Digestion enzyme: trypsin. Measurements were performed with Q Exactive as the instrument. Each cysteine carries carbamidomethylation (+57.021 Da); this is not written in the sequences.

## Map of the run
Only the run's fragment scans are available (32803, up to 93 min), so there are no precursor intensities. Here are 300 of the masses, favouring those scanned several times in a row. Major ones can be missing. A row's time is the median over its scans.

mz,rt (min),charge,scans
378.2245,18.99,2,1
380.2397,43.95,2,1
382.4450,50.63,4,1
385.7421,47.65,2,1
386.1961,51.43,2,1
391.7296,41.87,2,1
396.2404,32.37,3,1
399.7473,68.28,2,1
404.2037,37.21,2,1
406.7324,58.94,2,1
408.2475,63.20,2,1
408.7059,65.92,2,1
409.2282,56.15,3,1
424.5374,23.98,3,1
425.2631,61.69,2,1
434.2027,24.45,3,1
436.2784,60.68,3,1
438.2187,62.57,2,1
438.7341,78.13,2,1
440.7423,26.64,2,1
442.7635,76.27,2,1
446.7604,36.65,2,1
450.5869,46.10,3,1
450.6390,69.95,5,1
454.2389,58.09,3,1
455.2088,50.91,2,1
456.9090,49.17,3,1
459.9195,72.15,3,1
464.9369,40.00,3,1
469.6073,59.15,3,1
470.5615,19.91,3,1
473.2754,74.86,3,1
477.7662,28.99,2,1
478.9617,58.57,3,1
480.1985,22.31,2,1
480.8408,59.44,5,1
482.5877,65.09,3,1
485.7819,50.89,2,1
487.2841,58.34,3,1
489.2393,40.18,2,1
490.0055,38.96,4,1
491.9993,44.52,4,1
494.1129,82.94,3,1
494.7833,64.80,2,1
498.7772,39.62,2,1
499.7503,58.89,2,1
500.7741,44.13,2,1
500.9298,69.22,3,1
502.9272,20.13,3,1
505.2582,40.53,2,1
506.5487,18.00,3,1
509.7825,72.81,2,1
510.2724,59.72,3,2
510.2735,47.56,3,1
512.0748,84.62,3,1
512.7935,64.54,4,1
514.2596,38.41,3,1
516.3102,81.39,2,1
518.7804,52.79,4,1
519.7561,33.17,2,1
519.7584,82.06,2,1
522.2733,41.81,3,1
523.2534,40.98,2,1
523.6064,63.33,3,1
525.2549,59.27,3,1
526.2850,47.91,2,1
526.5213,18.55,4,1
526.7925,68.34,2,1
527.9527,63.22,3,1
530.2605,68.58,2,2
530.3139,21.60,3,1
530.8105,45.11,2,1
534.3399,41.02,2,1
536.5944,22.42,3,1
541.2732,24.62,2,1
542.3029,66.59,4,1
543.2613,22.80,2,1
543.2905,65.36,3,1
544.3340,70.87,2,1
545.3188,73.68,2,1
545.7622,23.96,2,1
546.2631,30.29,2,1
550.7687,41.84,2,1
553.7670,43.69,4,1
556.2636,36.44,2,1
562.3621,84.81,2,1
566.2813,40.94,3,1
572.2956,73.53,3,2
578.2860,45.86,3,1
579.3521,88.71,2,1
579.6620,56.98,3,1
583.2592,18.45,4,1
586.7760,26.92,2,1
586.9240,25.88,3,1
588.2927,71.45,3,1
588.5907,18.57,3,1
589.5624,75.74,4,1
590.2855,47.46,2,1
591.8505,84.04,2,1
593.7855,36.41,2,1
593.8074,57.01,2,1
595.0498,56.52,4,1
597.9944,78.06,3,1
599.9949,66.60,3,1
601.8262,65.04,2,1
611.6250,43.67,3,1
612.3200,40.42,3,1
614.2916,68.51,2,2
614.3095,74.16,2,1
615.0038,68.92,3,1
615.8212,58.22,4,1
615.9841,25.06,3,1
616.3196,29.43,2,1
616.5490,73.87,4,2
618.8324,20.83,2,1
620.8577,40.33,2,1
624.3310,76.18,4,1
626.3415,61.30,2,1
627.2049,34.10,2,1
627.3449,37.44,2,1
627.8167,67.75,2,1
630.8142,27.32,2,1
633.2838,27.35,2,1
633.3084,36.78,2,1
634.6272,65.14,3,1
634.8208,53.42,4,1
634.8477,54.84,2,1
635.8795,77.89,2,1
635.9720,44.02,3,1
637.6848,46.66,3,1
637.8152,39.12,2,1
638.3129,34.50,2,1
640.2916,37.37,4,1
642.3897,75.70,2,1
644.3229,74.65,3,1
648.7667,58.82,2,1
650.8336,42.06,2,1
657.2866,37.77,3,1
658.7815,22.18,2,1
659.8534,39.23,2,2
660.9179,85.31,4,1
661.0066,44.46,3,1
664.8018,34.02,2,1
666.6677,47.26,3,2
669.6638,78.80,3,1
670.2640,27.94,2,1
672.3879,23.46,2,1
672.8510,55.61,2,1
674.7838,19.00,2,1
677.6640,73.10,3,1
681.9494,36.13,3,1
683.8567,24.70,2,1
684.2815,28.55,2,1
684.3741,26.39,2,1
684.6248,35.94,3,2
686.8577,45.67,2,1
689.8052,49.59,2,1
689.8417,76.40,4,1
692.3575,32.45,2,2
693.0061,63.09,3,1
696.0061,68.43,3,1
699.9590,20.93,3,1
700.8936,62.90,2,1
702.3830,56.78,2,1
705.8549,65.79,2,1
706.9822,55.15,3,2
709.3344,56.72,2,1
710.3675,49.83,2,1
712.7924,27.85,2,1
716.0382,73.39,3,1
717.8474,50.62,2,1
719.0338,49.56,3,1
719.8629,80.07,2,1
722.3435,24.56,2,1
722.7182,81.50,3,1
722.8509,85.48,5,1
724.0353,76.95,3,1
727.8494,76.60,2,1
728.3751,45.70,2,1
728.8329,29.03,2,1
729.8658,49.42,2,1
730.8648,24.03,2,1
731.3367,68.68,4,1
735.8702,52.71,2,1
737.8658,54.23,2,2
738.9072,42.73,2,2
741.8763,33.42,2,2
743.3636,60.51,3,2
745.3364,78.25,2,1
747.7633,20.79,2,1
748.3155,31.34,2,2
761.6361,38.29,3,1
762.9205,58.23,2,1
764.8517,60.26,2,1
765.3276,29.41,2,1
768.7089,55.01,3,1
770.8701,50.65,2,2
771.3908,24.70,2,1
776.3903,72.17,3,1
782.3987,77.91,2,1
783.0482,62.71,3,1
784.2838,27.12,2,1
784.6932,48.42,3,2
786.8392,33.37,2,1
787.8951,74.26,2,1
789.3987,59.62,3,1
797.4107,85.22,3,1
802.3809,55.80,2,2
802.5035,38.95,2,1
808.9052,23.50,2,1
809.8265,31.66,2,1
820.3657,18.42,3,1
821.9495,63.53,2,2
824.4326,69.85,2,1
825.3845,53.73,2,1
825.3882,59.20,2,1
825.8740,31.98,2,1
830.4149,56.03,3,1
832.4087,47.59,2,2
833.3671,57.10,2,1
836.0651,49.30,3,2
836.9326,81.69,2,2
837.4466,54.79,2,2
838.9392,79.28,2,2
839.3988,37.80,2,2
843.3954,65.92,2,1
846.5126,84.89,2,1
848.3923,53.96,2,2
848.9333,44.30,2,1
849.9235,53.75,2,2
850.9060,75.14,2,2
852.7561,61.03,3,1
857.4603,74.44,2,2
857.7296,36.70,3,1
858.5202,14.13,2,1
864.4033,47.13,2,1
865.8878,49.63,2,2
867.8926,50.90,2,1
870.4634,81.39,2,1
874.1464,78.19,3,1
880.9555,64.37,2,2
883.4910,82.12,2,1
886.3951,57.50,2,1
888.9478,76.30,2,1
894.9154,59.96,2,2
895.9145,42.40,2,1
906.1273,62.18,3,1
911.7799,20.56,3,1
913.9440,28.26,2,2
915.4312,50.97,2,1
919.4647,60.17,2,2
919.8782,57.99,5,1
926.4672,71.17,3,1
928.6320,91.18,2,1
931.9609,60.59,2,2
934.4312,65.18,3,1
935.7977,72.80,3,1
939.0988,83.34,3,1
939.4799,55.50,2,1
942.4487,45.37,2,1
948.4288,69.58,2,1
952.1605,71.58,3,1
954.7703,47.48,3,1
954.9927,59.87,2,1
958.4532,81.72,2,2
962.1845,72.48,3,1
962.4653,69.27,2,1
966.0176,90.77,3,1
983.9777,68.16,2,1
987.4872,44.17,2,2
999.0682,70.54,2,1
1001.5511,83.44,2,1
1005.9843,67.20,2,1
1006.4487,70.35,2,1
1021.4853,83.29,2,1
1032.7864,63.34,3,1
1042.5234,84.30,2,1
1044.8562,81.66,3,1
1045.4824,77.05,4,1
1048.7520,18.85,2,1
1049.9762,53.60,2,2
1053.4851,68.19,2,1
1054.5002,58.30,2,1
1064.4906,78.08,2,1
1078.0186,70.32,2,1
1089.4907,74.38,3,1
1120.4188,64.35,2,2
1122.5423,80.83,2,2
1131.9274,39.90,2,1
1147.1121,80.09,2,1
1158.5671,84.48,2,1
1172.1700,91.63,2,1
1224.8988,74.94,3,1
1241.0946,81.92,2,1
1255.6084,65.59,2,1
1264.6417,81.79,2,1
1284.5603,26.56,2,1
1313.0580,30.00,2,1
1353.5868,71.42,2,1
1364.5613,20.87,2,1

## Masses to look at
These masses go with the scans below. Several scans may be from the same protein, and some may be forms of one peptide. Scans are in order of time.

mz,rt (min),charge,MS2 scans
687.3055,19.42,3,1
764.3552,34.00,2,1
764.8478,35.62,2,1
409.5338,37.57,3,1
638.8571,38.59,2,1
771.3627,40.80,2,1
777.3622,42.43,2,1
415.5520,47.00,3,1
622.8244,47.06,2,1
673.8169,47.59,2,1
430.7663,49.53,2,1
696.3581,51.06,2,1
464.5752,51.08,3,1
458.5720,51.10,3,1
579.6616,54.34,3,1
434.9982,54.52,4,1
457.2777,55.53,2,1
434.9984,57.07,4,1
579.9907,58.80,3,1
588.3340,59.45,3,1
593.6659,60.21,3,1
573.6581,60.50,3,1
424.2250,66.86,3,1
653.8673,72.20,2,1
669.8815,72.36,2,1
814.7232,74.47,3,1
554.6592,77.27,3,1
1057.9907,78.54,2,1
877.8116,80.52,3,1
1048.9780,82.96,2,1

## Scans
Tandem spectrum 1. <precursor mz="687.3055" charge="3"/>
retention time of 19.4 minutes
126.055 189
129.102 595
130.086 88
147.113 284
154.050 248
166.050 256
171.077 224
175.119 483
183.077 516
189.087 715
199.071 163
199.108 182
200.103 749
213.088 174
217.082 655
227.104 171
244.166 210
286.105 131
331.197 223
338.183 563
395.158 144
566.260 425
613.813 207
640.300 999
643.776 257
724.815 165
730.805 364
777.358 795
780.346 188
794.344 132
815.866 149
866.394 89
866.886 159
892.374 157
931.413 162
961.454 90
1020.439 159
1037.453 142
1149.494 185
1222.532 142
Putative peptide: AQETAVSSHEQDHPACHR [99%]
Peak assignments:
175.119 → y1
640.300 → y5
777.358 → y6
892.374 → y7
1020.439 → y8
1149.494 → y9
643.776 → y10^2
730.805 → y12^2
780.346 → y13^2
815.866 → y14^2
866.394 → y15^2
200.103 → b2
183.077 → b2-NH3

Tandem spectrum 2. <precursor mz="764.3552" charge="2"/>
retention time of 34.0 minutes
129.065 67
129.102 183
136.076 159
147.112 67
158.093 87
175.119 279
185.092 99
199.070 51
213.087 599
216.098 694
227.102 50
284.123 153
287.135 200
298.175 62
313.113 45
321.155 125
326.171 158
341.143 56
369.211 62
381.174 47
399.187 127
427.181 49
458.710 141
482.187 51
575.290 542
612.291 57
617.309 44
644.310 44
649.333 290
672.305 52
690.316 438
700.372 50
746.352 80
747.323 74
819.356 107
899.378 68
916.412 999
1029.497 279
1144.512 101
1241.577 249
Putative peptide: TNAPDLPEDNQASR [99%]
Peak assignments:
175.119 → y1
575.290 → y5
690.316 → y6
819.356 → y7
916.412 → y8
458.710 → y8^2
1029.497 → y9
1241.577 → y11
216.098 → b2
287.135 → b3
158.093 → y1-NH3
672.305 → y6-H2O
899.378 → y8-NH3
199.070 → b2-NH3
482.187 → b5-NH3
185.092 → int. PD-CO
213.087 → int. PD
227.102 → int. PE
284.123 → int. APD
326.171 → int. PDL

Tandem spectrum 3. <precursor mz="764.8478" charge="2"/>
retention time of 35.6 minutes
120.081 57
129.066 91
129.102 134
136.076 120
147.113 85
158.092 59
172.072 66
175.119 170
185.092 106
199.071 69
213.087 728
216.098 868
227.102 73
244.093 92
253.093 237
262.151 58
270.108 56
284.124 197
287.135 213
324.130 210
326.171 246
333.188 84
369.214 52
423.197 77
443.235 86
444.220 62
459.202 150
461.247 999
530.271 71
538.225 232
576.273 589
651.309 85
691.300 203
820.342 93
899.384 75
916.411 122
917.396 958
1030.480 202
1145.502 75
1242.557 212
Against scan 2, this peptide measures about 0.99 Da heavier. The peaks in common include scan 2's b2, b3 and y1. Shifted by that mass, divided by the ion's charge: scan 2's y5 to 576.273, y6 to 691.300, y7 to 820.342, y8 to 917.396, y8^2 to 459.202.
Putative peptide: TNAPDLPEDN[Deamidated]QASR [99%]
Peak assignments:
175.119 → y1
262.151 → y2
333.188 → y3
461.247 → y4
576.273 → y5
691.300 → y6
820.342 → y7
917.396 → y8
459.202 → y8^2
1030.480 → y9
1145.502 → y10
1242.557 → y11
216.098 → b2
287.135 → b3
158.092 → y1-NH3
443.235 → y4-H2O
444.220 → y4-NH3
899.384 → y8-H2O
199.071 → b2-NH3
270.108 → b3-NH3
185.092 → int. PD-CO
213.087 → int. PD
227.102 → int. PE
244.093 → int. N[Deamidated]Q
284.124 → int. APD
326.171 → int. PDL

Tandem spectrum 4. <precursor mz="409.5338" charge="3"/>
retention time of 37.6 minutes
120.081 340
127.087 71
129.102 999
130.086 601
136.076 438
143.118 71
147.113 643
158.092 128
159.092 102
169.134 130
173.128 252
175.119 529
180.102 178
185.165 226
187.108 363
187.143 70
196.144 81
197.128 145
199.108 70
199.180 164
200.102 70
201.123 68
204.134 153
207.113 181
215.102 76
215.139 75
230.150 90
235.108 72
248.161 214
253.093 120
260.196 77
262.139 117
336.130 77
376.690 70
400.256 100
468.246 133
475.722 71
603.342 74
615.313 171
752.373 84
Putative peptide: VLM[Oxidation]DHFGYTK [99%]
Peak assignments:
147.113 → y1
248.161 → y2
468.246 → y4
615.313 → y5
752.373 → y6
376.690 → y6^2
129.102 → y1-H2O
130.086 → y1-NH3
230.150 → y2-H2O
185.165 → a2
120.081 → F immonium
136.076 → Y immonium

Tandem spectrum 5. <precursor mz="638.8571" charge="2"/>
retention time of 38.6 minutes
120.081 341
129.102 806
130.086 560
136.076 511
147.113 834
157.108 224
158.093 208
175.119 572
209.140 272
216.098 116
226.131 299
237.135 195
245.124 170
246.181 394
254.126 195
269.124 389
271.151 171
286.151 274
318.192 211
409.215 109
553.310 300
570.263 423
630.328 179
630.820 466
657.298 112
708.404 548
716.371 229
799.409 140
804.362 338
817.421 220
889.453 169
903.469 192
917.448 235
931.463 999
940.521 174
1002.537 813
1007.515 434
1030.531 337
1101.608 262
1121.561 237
Putative peptide: ERPGIYTNVVK selected as M+1 [99%]
Peak assignments:
147.113 → y1
246.181 → y2
286.151 → b2
553.310 → b5
716.371 → b6
817.421 → b7
409.215 → b7^2
931.463 → b8
1030.531 → b9
129.102 → y1-H2O
130.086 → y1-NH3
269.124 → b2-NH3
799.409 → b7-H2O
903.469 → a8
1002.537 → a9
136.076 → Y immonium

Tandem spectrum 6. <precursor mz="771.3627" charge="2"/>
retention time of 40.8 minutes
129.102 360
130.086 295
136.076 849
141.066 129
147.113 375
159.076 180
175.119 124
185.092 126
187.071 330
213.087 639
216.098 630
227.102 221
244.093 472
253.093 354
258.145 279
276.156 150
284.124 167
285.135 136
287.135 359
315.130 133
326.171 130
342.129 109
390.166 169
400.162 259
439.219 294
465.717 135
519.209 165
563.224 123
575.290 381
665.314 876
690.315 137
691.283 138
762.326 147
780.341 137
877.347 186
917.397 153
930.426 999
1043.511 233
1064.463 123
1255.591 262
Against scan 2, the neutral mass is about 14.02 Da heavier. Recurring here: scan 2's b2, b3, y1, y5 and y6. Moved by the same mass, divided by the ion's charge: that scan's y8 to 930.426, y8^2 to 465.717, y9 to 1043.511, y11 to 1255.591.
Putative peptide: TNAPDLPE[Methyl]DNQASR [85%]
Peak assignments:
175.119 → y1
575.290 → y5
690.315 → y6
930.426 → y8
465.717 → y8^2
1043.511 → y9
1255.591 → y11
216.098 → b2
287.135 → b3
284.124 → int. APD
326.171 → int. PDL

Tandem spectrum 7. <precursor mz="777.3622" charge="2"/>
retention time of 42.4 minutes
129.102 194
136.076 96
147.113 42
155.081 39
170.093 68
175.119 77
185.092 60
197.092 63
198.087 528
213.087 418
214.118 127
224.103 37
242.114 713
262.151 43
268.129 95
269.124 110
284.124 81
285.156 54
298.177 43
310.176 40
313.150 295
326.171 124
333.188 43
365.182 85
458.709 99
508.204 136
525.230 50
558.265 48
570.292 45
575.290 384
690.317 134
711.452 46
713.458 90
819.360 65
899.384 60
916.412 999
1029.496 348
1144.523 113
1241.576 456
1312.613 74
Relative to scan 2, the neutral mass is about 26.01 Da heavier. Shared peaks include scan 2's y1, y5, y6, y7, y8, y8^2, y9 and y11. Moved by the same mass: scan 2's b2 to 242.114, b3 to 313.150.
Putative peptide: [Delta:H(2)C(2)]-TNAPDLPEDNQASR [85%]
Peak assignments:
175.119 → y1
262.151 → y2
333.188 → y3
575.290 → y5
690.317 → y6
819.360 → y7
916.412 → y8
458.709 → y8^2
1029.496 → y9
1144.523 → y10
1241.576 → y11
1312.613 → y12
242.114 → b2
313.150 → b3
525.230 → b5
558.265 → y5-NH3
899.384 → y8-NH3
224.103 → b2-H2O
508.204 → b5-NH3
214.118 → a2
285.156 → a3
185.092 → int. PD-CO
213.087 → int. PD
284.124 → int. APD
326.171 → int. PDL

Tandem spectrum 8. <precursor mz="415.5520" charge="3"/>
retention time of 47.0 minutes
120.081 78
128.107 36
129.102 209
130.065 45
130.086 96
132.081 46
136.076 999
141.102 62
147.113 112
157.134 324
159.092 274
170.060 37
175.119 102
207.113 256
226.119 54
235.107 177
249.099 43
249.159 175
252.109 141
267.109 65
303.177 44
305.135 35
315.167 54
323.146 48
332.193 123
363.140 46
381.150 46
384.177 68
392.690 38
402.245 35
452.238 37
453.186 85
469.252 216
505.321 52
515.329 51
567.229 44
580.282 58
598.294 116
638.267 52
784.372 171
Putative peptide: IYAIWEHNAK [99%]
Peak assignments:
147.113 → y1
332.193 → y3
469.252 → y4
598.294 → y5
784.372 → y6
392.690 → y6^2
129.102 → y1-H2O
130.086 → y1-NH3
315.167 → y3-NH3
580.282 → y5-H2O
384.177 → y6-NH3^2
249.159 → a2
207.113 → int. YA-CO
235.107 → int. YA
249.099 → int. EH-H2O
252.109 → int. HN
267.109 → int. EH
323.146 → int. HNA
363.140 → int. EHN-H2O
381.150 → int. EHN
453.186 → int. WEH
567.229 → int. WEHN
136.076 → Y immonium
159.092 → W immonium

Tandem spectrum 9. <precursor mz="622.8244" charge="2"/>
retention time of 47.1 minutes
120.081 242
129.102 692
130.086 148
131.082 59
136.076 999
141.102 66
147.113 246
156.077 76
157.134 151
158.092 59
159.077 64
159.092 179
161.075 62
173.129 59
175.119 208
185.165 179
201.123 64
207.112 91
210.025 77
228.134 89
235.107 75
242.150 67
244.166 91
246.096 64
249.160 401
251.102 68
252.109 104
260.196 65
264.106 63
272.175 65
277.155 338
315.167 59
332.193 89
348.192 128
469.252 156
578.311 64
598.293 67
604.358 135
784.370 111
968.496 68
The same neutral mass as scan 8, at another charge and at about the same time. Recurring here: that scan's y1, y3, y4, y5 and y6.
Putative peptide: IYAIWEHNAK [99%]
Peak assignments:
147.113 → y1
332.193 → y3
469.252 → y4
598.293 → y5
784.370 → y6
968.496 → y8
277.155 → b2
348.192 → b3
129.102 → y1-H2O
130.086 → y1-NH3
201.123 → y2-NH3
315.167 → y3-NH3
249.160 → a2
207.112 → int. YA-CO
235.107 → int. YA
252.109 → int. HN
136.076 → Y immonium
159.092 → W immonium

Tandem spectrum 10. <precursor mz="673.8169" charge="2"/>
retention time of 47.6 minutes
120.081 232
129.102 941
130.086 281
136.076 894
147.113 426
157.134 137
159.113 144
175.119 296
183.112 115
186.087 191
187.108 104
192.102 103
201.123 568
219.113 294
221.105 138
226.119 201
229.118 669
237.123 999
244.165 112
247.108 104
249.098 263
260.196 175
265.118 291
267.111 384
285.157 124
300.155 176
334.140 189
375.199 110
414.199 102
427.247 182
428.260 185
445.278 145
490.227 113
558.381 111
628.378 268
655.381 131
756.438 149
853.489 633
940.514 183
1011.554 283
Putative peptide: TYSVEYLDNNK selected as M+1 [75%]
Peak assignments:
147.113 → y1
375.199 → y3
490.227 → y4
265.118 → b2
129.102 → y1-H2O
130.086 → y1-NH3
247.108 → b2-H2O
334.140 → b3-H2O
237.123 → a2
136.076 → Y immonium

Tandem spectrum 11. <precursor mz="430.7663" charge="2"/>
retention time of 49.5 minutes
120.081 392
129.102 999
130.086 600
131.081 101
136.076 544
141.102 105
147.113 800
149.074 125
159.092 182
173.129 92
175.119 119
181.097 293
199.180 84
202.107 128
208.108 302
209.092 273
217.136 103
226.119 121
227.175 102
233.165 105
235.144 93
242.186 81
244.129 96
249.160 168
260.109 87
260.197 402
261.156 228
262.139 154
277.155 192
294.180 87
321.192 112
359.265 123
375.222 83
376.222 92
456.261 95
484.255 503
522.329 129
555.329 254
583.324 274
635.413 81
Putative peptide: QPLYVLK [99%]
Peak assignments:
147.113 → y1
260.197 → y2
359.265 → y3
522.329 → y4
635.413 → y5
226.119 → b2
129.102 → y1-H2O
130.086 → y1-NH3
242.186 → y2-H2O
208.108 → b2-H2O
209.092 → b2-NH3
321.192 → b3-H2O
484.255 → b4-H2O
583.324 → b5-H2O
249.160 → int. LY-CO
277.155 → int. LY
376.222 → int. LYV
136.076 → Y immonium

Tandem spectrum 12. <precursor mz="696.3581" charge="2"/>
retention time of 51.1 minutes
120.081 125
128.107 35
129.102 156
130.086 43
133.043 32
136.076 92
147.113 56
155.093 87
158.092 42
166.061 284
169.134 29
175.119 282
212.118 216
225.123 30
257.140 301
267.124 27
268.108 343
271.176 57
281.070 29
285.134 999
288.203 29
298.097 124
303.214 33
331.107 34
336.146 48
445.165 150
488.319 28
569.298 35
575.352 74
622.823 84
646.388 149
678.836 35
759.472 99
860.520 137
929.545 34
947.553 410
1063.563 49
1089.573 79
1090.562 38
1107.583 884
Putative peptide: FHCSTLASTVLR [99%]
Peak assignments:
175.119 → y1
288.203 → y2
488.319 → y4
575.352 → y5
646.388 → y6
759.472 → y7
860.520 → y8
947.553 → y9
1107.583 → y10
622.823 → y11^2
285.134 → b2
445.165 → b3
158.092 → y1-NH3
271.176 → y2-NH3
929.545 → y9-H2O
1089.573 → y10-H2O
1090.562 → y10-NH3
267.124 → b2-H2O
257.140 → a2
298.097 → int. HC
120.081 → F immonium
133.043 → C(cam) immonium

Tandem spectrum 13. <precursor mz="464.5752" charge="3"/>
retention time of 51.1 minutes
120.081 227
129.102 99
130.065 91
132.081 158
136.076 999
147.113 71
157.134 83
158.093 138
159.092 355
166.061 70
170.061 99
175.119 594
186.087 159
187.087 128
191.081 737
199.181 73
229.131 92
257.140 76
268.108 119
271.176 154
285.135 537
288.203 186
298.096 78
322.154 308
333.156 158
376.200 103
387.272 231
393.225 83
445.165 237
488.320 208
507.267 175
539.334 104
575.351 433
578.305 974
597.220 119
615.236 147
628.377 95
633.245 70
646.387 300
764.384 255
Same neutral mass as scan 12, in a different charge state and at about the same time. Recurring here: scan 12's b2, b3, y1, y2, y4, y5 and y6.
Putative peptide: FHCSTLASTVLR [99%]
Peak assignments:
175.119 → y1
288.203 → y2
387.272 → y3
488.320 → y4
575.351 → y5
646.387 → y6
285.135 → b2
445.165 → b3
633.245 → b5
158.093 → y1-NH3
271.176 → y2-NH3
628.377 → y6-H2O
615.236 → b5-H2O
257.140 → a2
120.081 → F immonium

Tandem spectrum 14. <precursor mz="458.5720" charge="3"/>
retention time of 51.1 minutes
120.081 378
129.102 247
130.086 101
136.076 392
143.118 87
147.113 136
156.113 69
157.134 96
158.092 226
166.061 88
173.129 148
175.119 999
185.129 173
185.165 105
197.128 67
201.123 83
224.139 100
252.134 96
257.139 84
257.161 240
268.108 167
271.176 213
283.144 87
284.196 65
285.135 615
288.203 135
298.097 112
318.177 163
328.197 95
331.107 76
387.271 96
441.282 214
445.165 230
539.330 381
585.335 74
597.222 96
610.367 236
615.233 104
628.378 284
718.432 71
Against scan 12, the neutral mass is about 18.01 Da lighter. Shared peaks include scan 12's b2, b3, y1 and y2. Moved by the same mass: scan 12's y6 to 628.378.
Putative peptide: FHCSTLAST[Dehydrated]VLR [55%]; or FHCSTLAS[Dehydrated]TVLR [30%]
Peak assignments, assuming the first:
175.119 → y1
288.203 → y2
387.271 → y3
628.378 → y6
285.135 → b2
445.165 → b3
158.092 → y1-NH3
271.176 → y2-NH3
539.330 → y5-H2O
610.367 → y6-H2O
615.233 → b5-H2O
257.139 → a2
157.134 → int. LA-CO
185.129 → int. LA
298.097 → int. HC
120.081 → F immonium

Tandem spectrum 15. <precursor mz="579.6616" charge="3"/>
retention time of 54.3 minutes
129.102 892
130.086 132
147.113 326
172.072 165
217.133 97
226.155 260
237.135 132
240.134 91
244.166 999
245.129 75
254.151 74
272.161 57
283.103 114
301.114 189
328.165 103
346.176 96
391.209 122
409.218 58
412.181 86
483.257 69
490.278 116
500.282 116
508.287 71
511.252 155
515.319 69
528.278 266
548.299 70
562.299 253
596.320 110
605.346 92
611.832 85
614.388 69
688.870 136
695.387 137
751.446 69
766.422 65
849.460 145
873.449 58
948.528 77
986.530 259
Putative peptide: KEGNVPFTLHVATVPK [90%]
Peak assignments:
147.113 → y1
244.166 → y2
515.319 → y5
614.388 → y6
751.446 → y7
528.278 → b5
873.449 → b8
986.530 → b9
562.299 → b10^2
611.832 → b11^2
129.102 → y1-H2O
130.086 → y1-NH3
226.155 → y2-H2O
240.134 → b2-H2O
412.181 → b4-NH3
511.252 → b5-NH3
688.870 → b13-H2O^2
500.282 → a5
172.072 → int. GN
217.133 → int. PF-CO
237.135 → int. HV
245.129 → int. PF
254.151 → int. VAT-H2O
272.161 → int. VAT
283.103 → int. EGN-H2O
301.114 → int. EGN
328.165 → int. PFT-H2O
346.176 → int. PFT
409.218 → int. HVAT
596.320 → int. PFTLH
695.387 → int. PFTLHV

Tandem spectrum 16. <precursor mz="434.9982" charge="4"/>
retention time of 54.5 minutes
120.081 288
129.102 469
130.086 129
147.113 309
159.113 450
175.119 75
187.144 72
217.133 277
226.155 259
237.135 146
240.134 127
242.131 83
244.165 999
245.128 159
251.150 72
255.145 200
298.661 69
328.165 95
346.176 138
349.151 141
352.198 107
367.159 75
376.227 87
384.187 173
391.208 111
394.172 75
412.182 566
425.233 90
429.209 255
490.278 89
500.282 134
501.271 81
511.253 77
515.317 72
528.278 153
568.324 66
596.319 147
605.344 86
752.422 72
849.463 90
Same neutral mass as scan 15, in a different charge state and at about the same time. The peaks in common include that scan's b5, y1, y2 and y5.
Putative peptide: KEGNVPFTLHVATVPK [90%]
Peak assignments:
147.113 → y1
244.165 → y2
515.317 → y5
376.227 → y7^2
251.150 → y7^3
429.209 → b4
528.278 → b5
129.102 → y1-H2O
130.086 → y1-NH3
226.155 → y2-H2O
240.134 → b2-H2O
412.182 → b4-NH3
511.253 → b5-NH3
500.282 → a5
217.133 → int. PF-CO
237.135 → int. HV
245.128 → int. PF
328.165 → int. PFT-H2O
346.176 → int. PFT
352.198 → int. TLH
596.319 → int. PFTLH
120.081 → F immonium

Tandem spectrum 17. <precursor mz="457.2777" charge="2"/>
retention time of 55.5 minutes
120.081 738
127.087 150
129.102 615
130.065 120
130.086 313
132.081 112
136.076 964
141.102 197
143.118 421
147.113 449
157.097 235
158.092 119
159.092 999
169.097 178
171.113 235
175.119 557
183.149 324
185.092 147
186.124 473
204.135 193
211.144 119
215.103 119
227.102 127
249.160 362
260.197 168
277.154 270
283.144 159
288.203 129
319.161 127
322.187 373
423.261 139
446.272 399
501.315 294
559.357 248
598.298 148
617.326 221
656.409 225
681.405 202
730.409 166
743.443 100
Putative peptide: GLSPIASLR [99%]
Peak assignments:
175.119 → y1
288.203 → y2
446.272 → y4
559.357 → y5
656.409 → y6
743.443 → y7
171.113 → b2
158.092 → y1-NH3
143.118 → a2

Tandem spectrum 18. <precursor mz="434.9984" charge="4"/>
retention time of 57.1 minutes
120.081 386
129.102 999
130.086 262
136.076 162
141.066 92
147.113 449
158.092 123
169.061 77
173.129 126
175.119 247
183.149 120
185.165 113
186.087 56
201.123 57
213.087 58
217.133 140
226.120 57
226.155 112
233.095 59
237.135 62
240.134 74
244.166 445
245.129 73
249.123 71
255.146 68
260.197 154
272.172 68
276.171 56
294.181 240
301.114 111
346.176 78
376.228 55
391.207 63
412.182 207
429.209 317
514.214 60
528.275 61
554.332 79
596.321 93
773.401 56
The same precursor as scan 16, but 3 min later. The peaks in common include that scan's b4, b5, y1, y2 and y7^2.
Putative peptide: KEGNVPFTLHVATVPK [90%]
Peak assignments:
147.113 → y1
244.166 → y2
376.228 → y7^2
429.209 → b4
528.275 → b5
129.102 → y1-H2O
130.086 → y1-NH3
226.155 → y2-H2O
240.134 → b2-H2O
412.182 → b4-NH3
301.114 → int. EGN
346.176 → int. PFT
596.321 → int. PFTLH
120.081 → F immonium

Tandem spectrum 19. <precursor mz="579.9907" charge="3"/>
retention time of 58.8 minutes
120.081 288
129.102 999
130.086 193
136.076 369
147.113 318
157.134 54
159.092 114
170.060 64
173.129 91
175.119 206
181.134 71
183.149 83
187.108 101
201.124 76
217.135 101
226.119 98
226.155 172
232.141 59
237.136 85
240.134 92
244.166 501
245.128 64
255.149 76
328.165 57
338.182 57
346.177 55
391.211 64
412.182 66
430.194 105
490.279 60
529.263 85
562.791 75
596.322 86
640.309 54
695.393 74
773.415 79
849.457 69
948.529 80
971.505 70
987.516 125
Against scan 18, this peptide measures about 0.99 Da heavier. Shared peaks include that scan's y1 and y2. Shifted by that mass: that scan's b4 to 430.194, b5 to 529.263.
Putative peptide: KEGN[Deamidated]VPFTLHVATVPK [90%]
Peak assignments:
147.113 → y1
244.166 → y2
430.194 → b4
529.263 → b5
987.516 → b9
562.791 → b10^2
129.102 → y1-H2O
130.086 → y1-NH3
226.155 → y2-H2O
240.134 → b2-H2O
412.182 → b4-H2O
328.165 → int. PFT-H2O
346.177 → int. PFT
596.322 → int. PFTLH
695.393 → int. PFTLHV
120.081 → F immonium

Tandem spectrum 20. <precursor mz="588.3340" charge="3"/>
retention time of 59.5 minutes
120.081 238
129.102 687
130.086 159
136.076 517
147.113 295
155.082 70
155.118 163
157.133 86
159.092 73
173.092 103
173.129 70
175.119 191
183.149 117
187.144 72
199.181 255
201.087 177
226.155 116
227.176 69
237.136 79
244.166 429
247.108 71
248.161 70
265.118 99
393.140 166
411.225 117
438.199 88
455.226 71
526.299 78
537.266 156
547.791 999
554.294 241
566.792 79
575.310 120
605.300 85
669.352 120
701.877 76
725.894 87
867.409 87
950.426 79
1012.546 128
Putative peptide: [Delta:H(2)C(2)]-KEGNVPFTLHVATVPK [35%]
Peak assignments:
147.113 → y1
244.166 → y2
155.118 → b1
455.226 → b4
554.294 → b5
1012.546 → b9
575.310 → b10^2
129.102 → y1-H2O
130.086 → y1-NH3
226.155 → y2-H2O
438.199 → b4-NH3
537.266 → b5-NH3
566.792 → b10-NH3^2
701.877 → b13-H2O^2
526.299 → a5
120.081 → F immonium

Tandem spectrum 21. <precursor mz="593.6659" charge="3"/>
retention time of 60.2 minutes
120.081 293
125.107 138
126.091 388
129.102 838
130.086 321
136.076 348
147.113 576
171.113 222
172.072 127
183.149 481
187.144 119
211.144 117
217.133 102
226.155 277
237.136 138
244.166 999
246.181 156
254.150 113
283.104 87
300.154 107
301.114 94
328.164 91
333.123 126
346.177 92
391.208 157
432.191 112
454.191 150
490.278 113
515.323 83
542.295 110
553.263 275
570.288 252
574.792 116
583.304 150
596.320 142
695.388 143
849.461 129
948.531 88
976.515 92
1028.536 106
Compared with scan 18, this peptide measures about 42.01 Da heavier. Recurring here: that scan's y1 and y2. Moved by the same mass: that scan's b5 to 570.288.
Putative peptide: [Acetyl]-KEGNVPFTLHVATVPK [90%]
Peak assignments:
147.113 → y1
244.166 → y2
515.323 → y5
171.113 → b1
300.154 → b2
570.288 → b5
1028.536 → b9
583.304 → b10^2
129.102 → y1-H2O
130.086 → y1-NH3
226.155 → y2-H2O
454.191 → b4-NH3
553.263 → b5-NH3
574.792 → b10-NH3^2
542.295 → a5
172.072 → int. GN
237.136 → int. HV
283.104 → int. EGN-H2O
301.114 → int. EGN
328.164 → int. PFT-H2O
346.177 → int. PFT
596.320 → int. PFTLH
695.388 → int. PFTLHV
120.081 → F immonium

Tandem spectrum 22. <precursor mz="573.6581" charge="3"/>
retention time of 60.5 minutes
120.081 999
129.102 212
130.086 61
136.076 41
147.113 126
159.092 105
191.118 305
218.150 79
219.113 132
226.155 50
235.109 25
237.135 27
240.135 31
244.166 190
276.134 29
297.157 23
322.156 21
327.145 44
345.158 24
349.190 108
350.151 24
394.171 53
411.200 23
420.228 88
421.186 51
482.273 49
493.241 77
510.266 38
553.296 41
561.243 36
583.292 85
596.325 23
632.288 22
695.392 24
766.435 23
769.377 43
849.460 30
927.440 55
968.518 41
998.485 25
Against scan 15, the neutral mass is about 18.01 Da lighter. Recurring here: that scan's y1 and y2. Moved by the same mass, divided by the ion's charge: scan 15's b5 to 510.266, b9 to 968.518, b10^2 to 553.296.
Putative peptide: KE[Dehydrated]GNVPFTLHVATVPK [85%]
Peak assignments:
147.113 → y1
244.166 → y2
240.135 → b2
297.157 → b3
411.200 → b4
510.266 → b5
968.518 → b9
553.296 → b10^2
129.102 → y1-H2O
130.086 → y1-NH3
226.155 → y2-H2O
394.171 → b4-NH3
493.241 → b5-NH3
482.273 → a5
237.135 → int. HV
695.392 → int. PFTLHV
120.081 → F immonium

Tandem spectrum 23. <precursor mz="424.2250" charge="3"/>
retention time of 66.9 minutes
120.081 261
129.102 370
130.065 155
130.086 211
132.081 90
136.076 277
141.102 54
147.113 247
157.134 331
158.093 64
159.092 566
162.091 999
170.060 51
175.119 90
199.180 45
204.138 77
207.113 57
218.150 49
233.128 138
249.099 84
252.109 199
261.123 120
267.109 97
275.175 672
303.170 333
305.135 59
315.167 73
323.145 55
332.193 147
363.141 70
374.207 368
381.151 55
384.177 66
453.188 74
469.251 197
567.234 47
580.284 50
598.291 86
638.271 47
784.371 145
Compared with scan 9, the neutral mass is about 26.02 Da heavier. The peaks in common include scan 9's y1, y3, y4, y5 and y6. Shifted by that mass: that scan's b2 to 303.170, b3 to 374.207.
Putative peptide: [Delta:H(2)C(2)]-IYAIWEHNAK [90%]
Peak assignments:
147.113 → y1
218.150 → y2
332.193 → y3
469.251 → y4
598.291 → y5
784.371 → y6
303.170 → b2
374.207 → b3
129.102 → y1-H2O
130.086 → y1-NH3
315.167 → y3-NH3
580.284 → y5-H2O
384.177 → y6-NH3^2
275.175 → a2
249.099 → int. EH-H2O
252.109 → int. HN
267.109 → int. EH
323.145 → int. HNA
363.141 → int. EHN-H2O
381.151 → int. EHN
453.188 → int. WEH
567.234 → int. WEHN
136.076 → Y immonium
159.092 → W immonium

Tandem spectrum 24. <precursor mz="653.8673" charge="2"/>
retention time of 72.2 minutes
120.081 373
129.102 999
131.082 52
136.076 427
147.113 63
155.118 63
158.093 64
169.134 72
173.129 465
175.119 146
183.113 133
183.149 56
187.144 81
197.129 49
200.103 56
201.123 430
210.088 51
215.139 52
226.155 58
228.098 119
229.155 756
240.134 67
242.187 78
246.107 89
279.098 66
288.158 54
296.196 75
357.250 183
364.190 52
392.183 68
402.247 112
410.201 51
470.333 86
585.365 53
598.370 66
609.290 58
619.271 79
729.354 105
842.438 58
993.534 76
Putative peptide: LSISGTYDLKPL [99%]
Peak assignments:
229.155 → y2
357.250 → y3
470.333 → y4
585.365 → y5
993.534 → y9
201.123 → b2
183.113 → b2-H2O
296.196 → b3-H2O
173.129 → a2
226.155 → int. KP
228.098 → int. SGT-H2O
242.187 → int. LK
246.107 → int. SGT
279.098 → int. YD
392.183 → int. YDL
136.076 → Y immonium

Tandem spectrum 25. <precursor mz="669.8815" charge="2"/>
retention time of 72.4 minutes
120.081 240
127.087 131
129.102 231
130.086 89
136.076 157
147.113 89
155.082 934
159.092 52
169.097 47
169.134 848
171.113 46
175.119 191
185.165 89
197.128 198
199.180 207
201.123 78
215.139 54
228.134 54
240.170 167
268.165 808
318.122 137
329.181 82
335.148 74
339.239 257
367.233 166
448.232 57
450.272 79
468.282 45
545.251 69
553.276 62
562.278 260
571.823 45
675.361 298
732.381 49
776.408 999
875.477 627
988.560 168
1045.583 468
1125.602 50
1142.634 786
Putative peptide: PVPGLVTINICR [99%]
Peak assignments:
175.119 → y1
335.148 → y2
448.232 → y3
562.278 → y4
675.361 → y5
776.408 → y6
875.477 → y7
988.560 → y8
1045.583 → y9
1142.634 → y10
571.823 → y10^2
197.128 → b2
318.122 → y2-NH3
545.251 → y4-NH3
1125.602 → y10-NH3
169.134 → a2
127.087 → int. PG-CO
155.082 → int. PG
171.113 → int. GL
201.123 → int. VT
215.139 → int. TI
228.134 → int. IN
268.165 → int. PGL
329.181 → int. TIN
367.233 → int. VPGL
468.282 → int. PGLVT

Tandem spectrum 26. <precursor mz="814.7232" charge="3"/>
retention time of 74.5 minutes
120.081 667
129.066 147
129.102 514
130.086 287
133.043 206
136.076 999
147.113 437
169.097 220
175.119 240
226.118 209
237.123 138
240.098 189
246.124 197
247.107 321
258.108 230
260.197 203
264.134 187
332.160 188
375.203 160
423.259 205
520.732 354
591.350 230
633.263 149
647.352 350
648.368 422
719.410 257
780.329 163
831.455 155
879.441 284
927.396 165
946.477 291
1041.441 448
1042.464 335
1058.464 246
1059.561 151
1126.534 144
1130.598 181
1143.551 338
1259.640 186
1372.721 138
Putative peptide: QYSDRFFNIQTYCAGPAYLK [90%]
Peak assignments:
147.113 → y1
260.197 → y2
423.259 → y3
591.350 → y5
648.368 → y6
719.410 → y7
879.441 → y8
1143.551 → y10
1058.464 → b8
129.102 → y1-H2O
130.086 → y1-NH3
1126.534 → y10-NH3
633.263 → b5-NH3
780.329 → b6-NH3
927.396 → b7-NH3
1041.441 → b8-NH3
520.732 → b8-H2O^2
264.134 → a2
129.066 → int. AG
169.097 → int. PA
226.118 → int. AGP
332.160 → int. PAY
375.203 → int. FNI
120.081 → F immonium
133.043 → C(cam) immonium
136.076 → Y immonium

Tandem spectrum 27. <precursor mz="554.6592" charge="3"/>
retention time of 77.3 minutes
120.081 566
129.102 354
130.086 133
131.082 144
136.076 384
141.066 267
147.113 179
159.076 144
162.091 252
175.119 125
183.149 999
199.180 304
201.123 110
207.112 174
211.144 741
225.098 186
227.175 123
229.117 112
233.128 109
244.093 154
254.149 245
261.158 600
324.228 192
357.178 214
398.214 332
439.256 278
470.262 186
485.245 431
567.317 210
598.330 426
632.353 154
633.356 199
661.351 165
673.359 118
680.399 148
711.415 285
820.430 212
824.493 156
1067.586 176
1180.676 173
Putative peptide: GTLPLLDQLILSHNK [99%]
Peak assignments:
147.113 → y1
261.158 → y2
131.082 → y2^2
398.214 → y3
485.245 → y4
598.330 → y5
711.415 → y6
824.493 → y7
1067.586 → y9
1180.676 → y10
159.076 → b2
129.102 → y1-H2O
130.086 → y1-NH3
141.066 → b2-H2O
254.149 → b3-H2O
324.228 → int. LPL
357.178 → int. LDQ
439.256 → int. PLLD
470.262 → int. LLDQ
567.317 → int. PLLDQ
680.399 → int. PLLDQL

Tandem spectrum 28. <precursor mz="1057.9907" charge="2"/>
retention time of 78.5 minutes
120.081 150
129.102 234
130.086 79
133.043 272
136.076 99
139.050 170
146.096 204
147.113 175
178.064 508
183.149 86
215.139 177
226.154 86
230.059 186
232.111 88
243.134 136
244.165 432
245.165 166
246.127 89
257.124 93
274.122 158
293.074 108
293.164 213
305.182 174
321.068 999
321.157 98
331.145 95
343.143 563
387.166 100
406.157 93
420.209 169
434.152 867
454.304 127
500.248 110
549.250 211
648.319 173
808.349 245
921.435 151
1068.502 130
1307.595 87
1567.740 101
Putative peptide: CCLLSGVQQFLCVEDSAK selected as M+1 [99%]
Peak assignments:
147.113 → y1
305.182 → y3
420.209 → y4
549.250 → y5
648.319 → y6
808.349 → y7
921.435 → y8
1068.502 → y9
1567.740 → y14
321.068 → b2
434.152 → b3
129.102 → y1-H2O
130.086 → y1-NH3
1307.595 → y11-NH3
133.043 → a1
293.074 → a2
406.157 → a3
246.127 → int. CL-CO
257.124 → int. QQ
274.122 → int. CL
120.081 → F immonium

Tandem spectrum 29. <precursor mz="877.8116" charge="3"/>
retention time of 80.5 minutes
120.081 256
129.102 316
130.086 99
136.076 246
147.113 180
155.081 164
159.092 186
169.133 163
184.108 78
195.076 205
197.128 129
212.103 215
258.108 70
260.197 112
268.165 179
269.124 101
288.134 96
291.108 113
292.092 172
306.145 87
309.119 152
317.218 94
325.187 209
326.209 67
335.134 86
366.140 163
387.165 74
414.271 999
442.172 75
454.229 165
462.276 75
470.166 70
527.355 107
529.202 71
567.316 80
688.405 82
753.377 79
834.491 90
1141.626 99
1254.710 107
Putative peptide: NPNGYAFSLPVQELADKFIIPGLK [90%]
Peak assignments:
147.113 → y1
260.197 → y2
317.218 → y3
414.271 → y4
527.355 → y5
834.491 → y15^2
212.103 → b2
129.102 → y1-H2O
130.086 → y1-NH3
195.076 → b2-NH3
309.119 → b3-NH3
366.140 → b4-NH3
529.202 → b5-NH3
184.108 → a2
155.081 → int. PG
169.133 → int. PV-CO
197.128 → int. PV
258.108 → int. QE
268.165 → int. IPG
269.124 → int. PNG
288.134 → int. AFS-H2O
306.145 → int. AFS
325.187 → int. PVQ
335.134 → int. NGY
454.229 → int. PVQE
567.316 → int. PVQEL
120.081 → F immonium
136.076 → Y immonium

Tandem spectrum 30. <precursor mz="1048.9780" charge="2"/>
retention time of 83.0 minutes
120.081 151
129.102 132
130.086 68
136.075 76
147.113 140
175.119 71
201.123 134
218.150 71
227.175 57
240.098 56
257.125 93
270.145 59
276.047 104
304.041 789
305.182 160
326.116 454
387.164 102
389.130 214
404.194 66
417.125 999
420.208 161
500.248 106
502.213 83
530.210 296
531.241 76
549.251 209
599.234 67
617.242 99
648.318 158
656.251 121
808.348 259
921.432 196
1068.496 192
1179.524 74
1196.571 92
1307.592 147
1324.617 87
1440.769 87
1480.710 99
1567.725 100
Putative peptide: unknown

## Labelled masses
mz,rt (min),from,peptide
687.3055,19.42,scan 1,AQETAVSSHEQDHPACHR
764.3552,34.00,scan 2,TNAPDLPEDNQASR
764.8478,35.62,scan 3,TNAPDLPEDN[Deamidated]QASR
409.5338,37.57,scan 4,VLM[Oxidation]DHFGYTK
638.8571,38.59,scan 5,ERPGIYTNVVK selected as M+1
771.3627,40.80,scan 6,TNAPDLPE[Methyl]DNQASR
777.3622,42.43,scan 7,[Delta:H(2)C(2)]-TNAPDLPEDNQASR
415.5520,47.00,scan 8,IYAIWEHNAK
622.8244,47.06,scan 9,IYAIWEHNAK
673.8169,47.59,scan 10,TYSVEYLDNNK selected as M+1 (uncertain)
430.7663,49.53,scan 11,QPLYVLK
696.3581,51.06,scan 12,FHCSTLASTVLR
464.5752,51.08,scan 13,FHCSTLASTVLR
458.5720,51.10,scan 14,FHCSTLAST[Dehydrated]VLR (uncertain)
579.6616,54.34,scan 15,KEGNVPFTLHVATVPK
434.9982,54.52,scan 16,KEGNVPFTLHVATVPK
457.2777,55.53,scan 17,GLSPIASLR
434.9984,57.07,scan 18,KEGNVPFTLHVATVPK
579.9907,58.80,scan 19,KEGN[Deamidated]VPFTLHVATVPK
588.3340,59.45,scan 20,[Delta:H(2)C(2)]-KEGNVPFTLHVATVPK (only a guess)
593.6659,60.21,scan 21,[Acetyl]-KEGNVPFTLHVATVPK
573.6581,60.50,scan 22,KE[Dehydrated]GNVPFTLHVATVPK
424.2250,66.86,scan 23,[Delta:H(2)C(2)]-IYAIWEHNAK
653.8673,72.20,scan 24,LSISGTYDLKPL
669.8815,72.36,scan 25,PVPGLVTINICR
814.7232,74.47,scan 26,QYSDRFFNIQTYCAGPAYLK
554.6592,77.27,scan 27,GTLPLLDQLILSHNK
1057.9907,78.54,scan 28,CCLLSGVQQFLCVEDSAK selected as M+1
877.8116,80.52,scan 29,NPNGYAFSLPVQELADKFIIPGLK
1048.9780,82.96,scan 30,unknown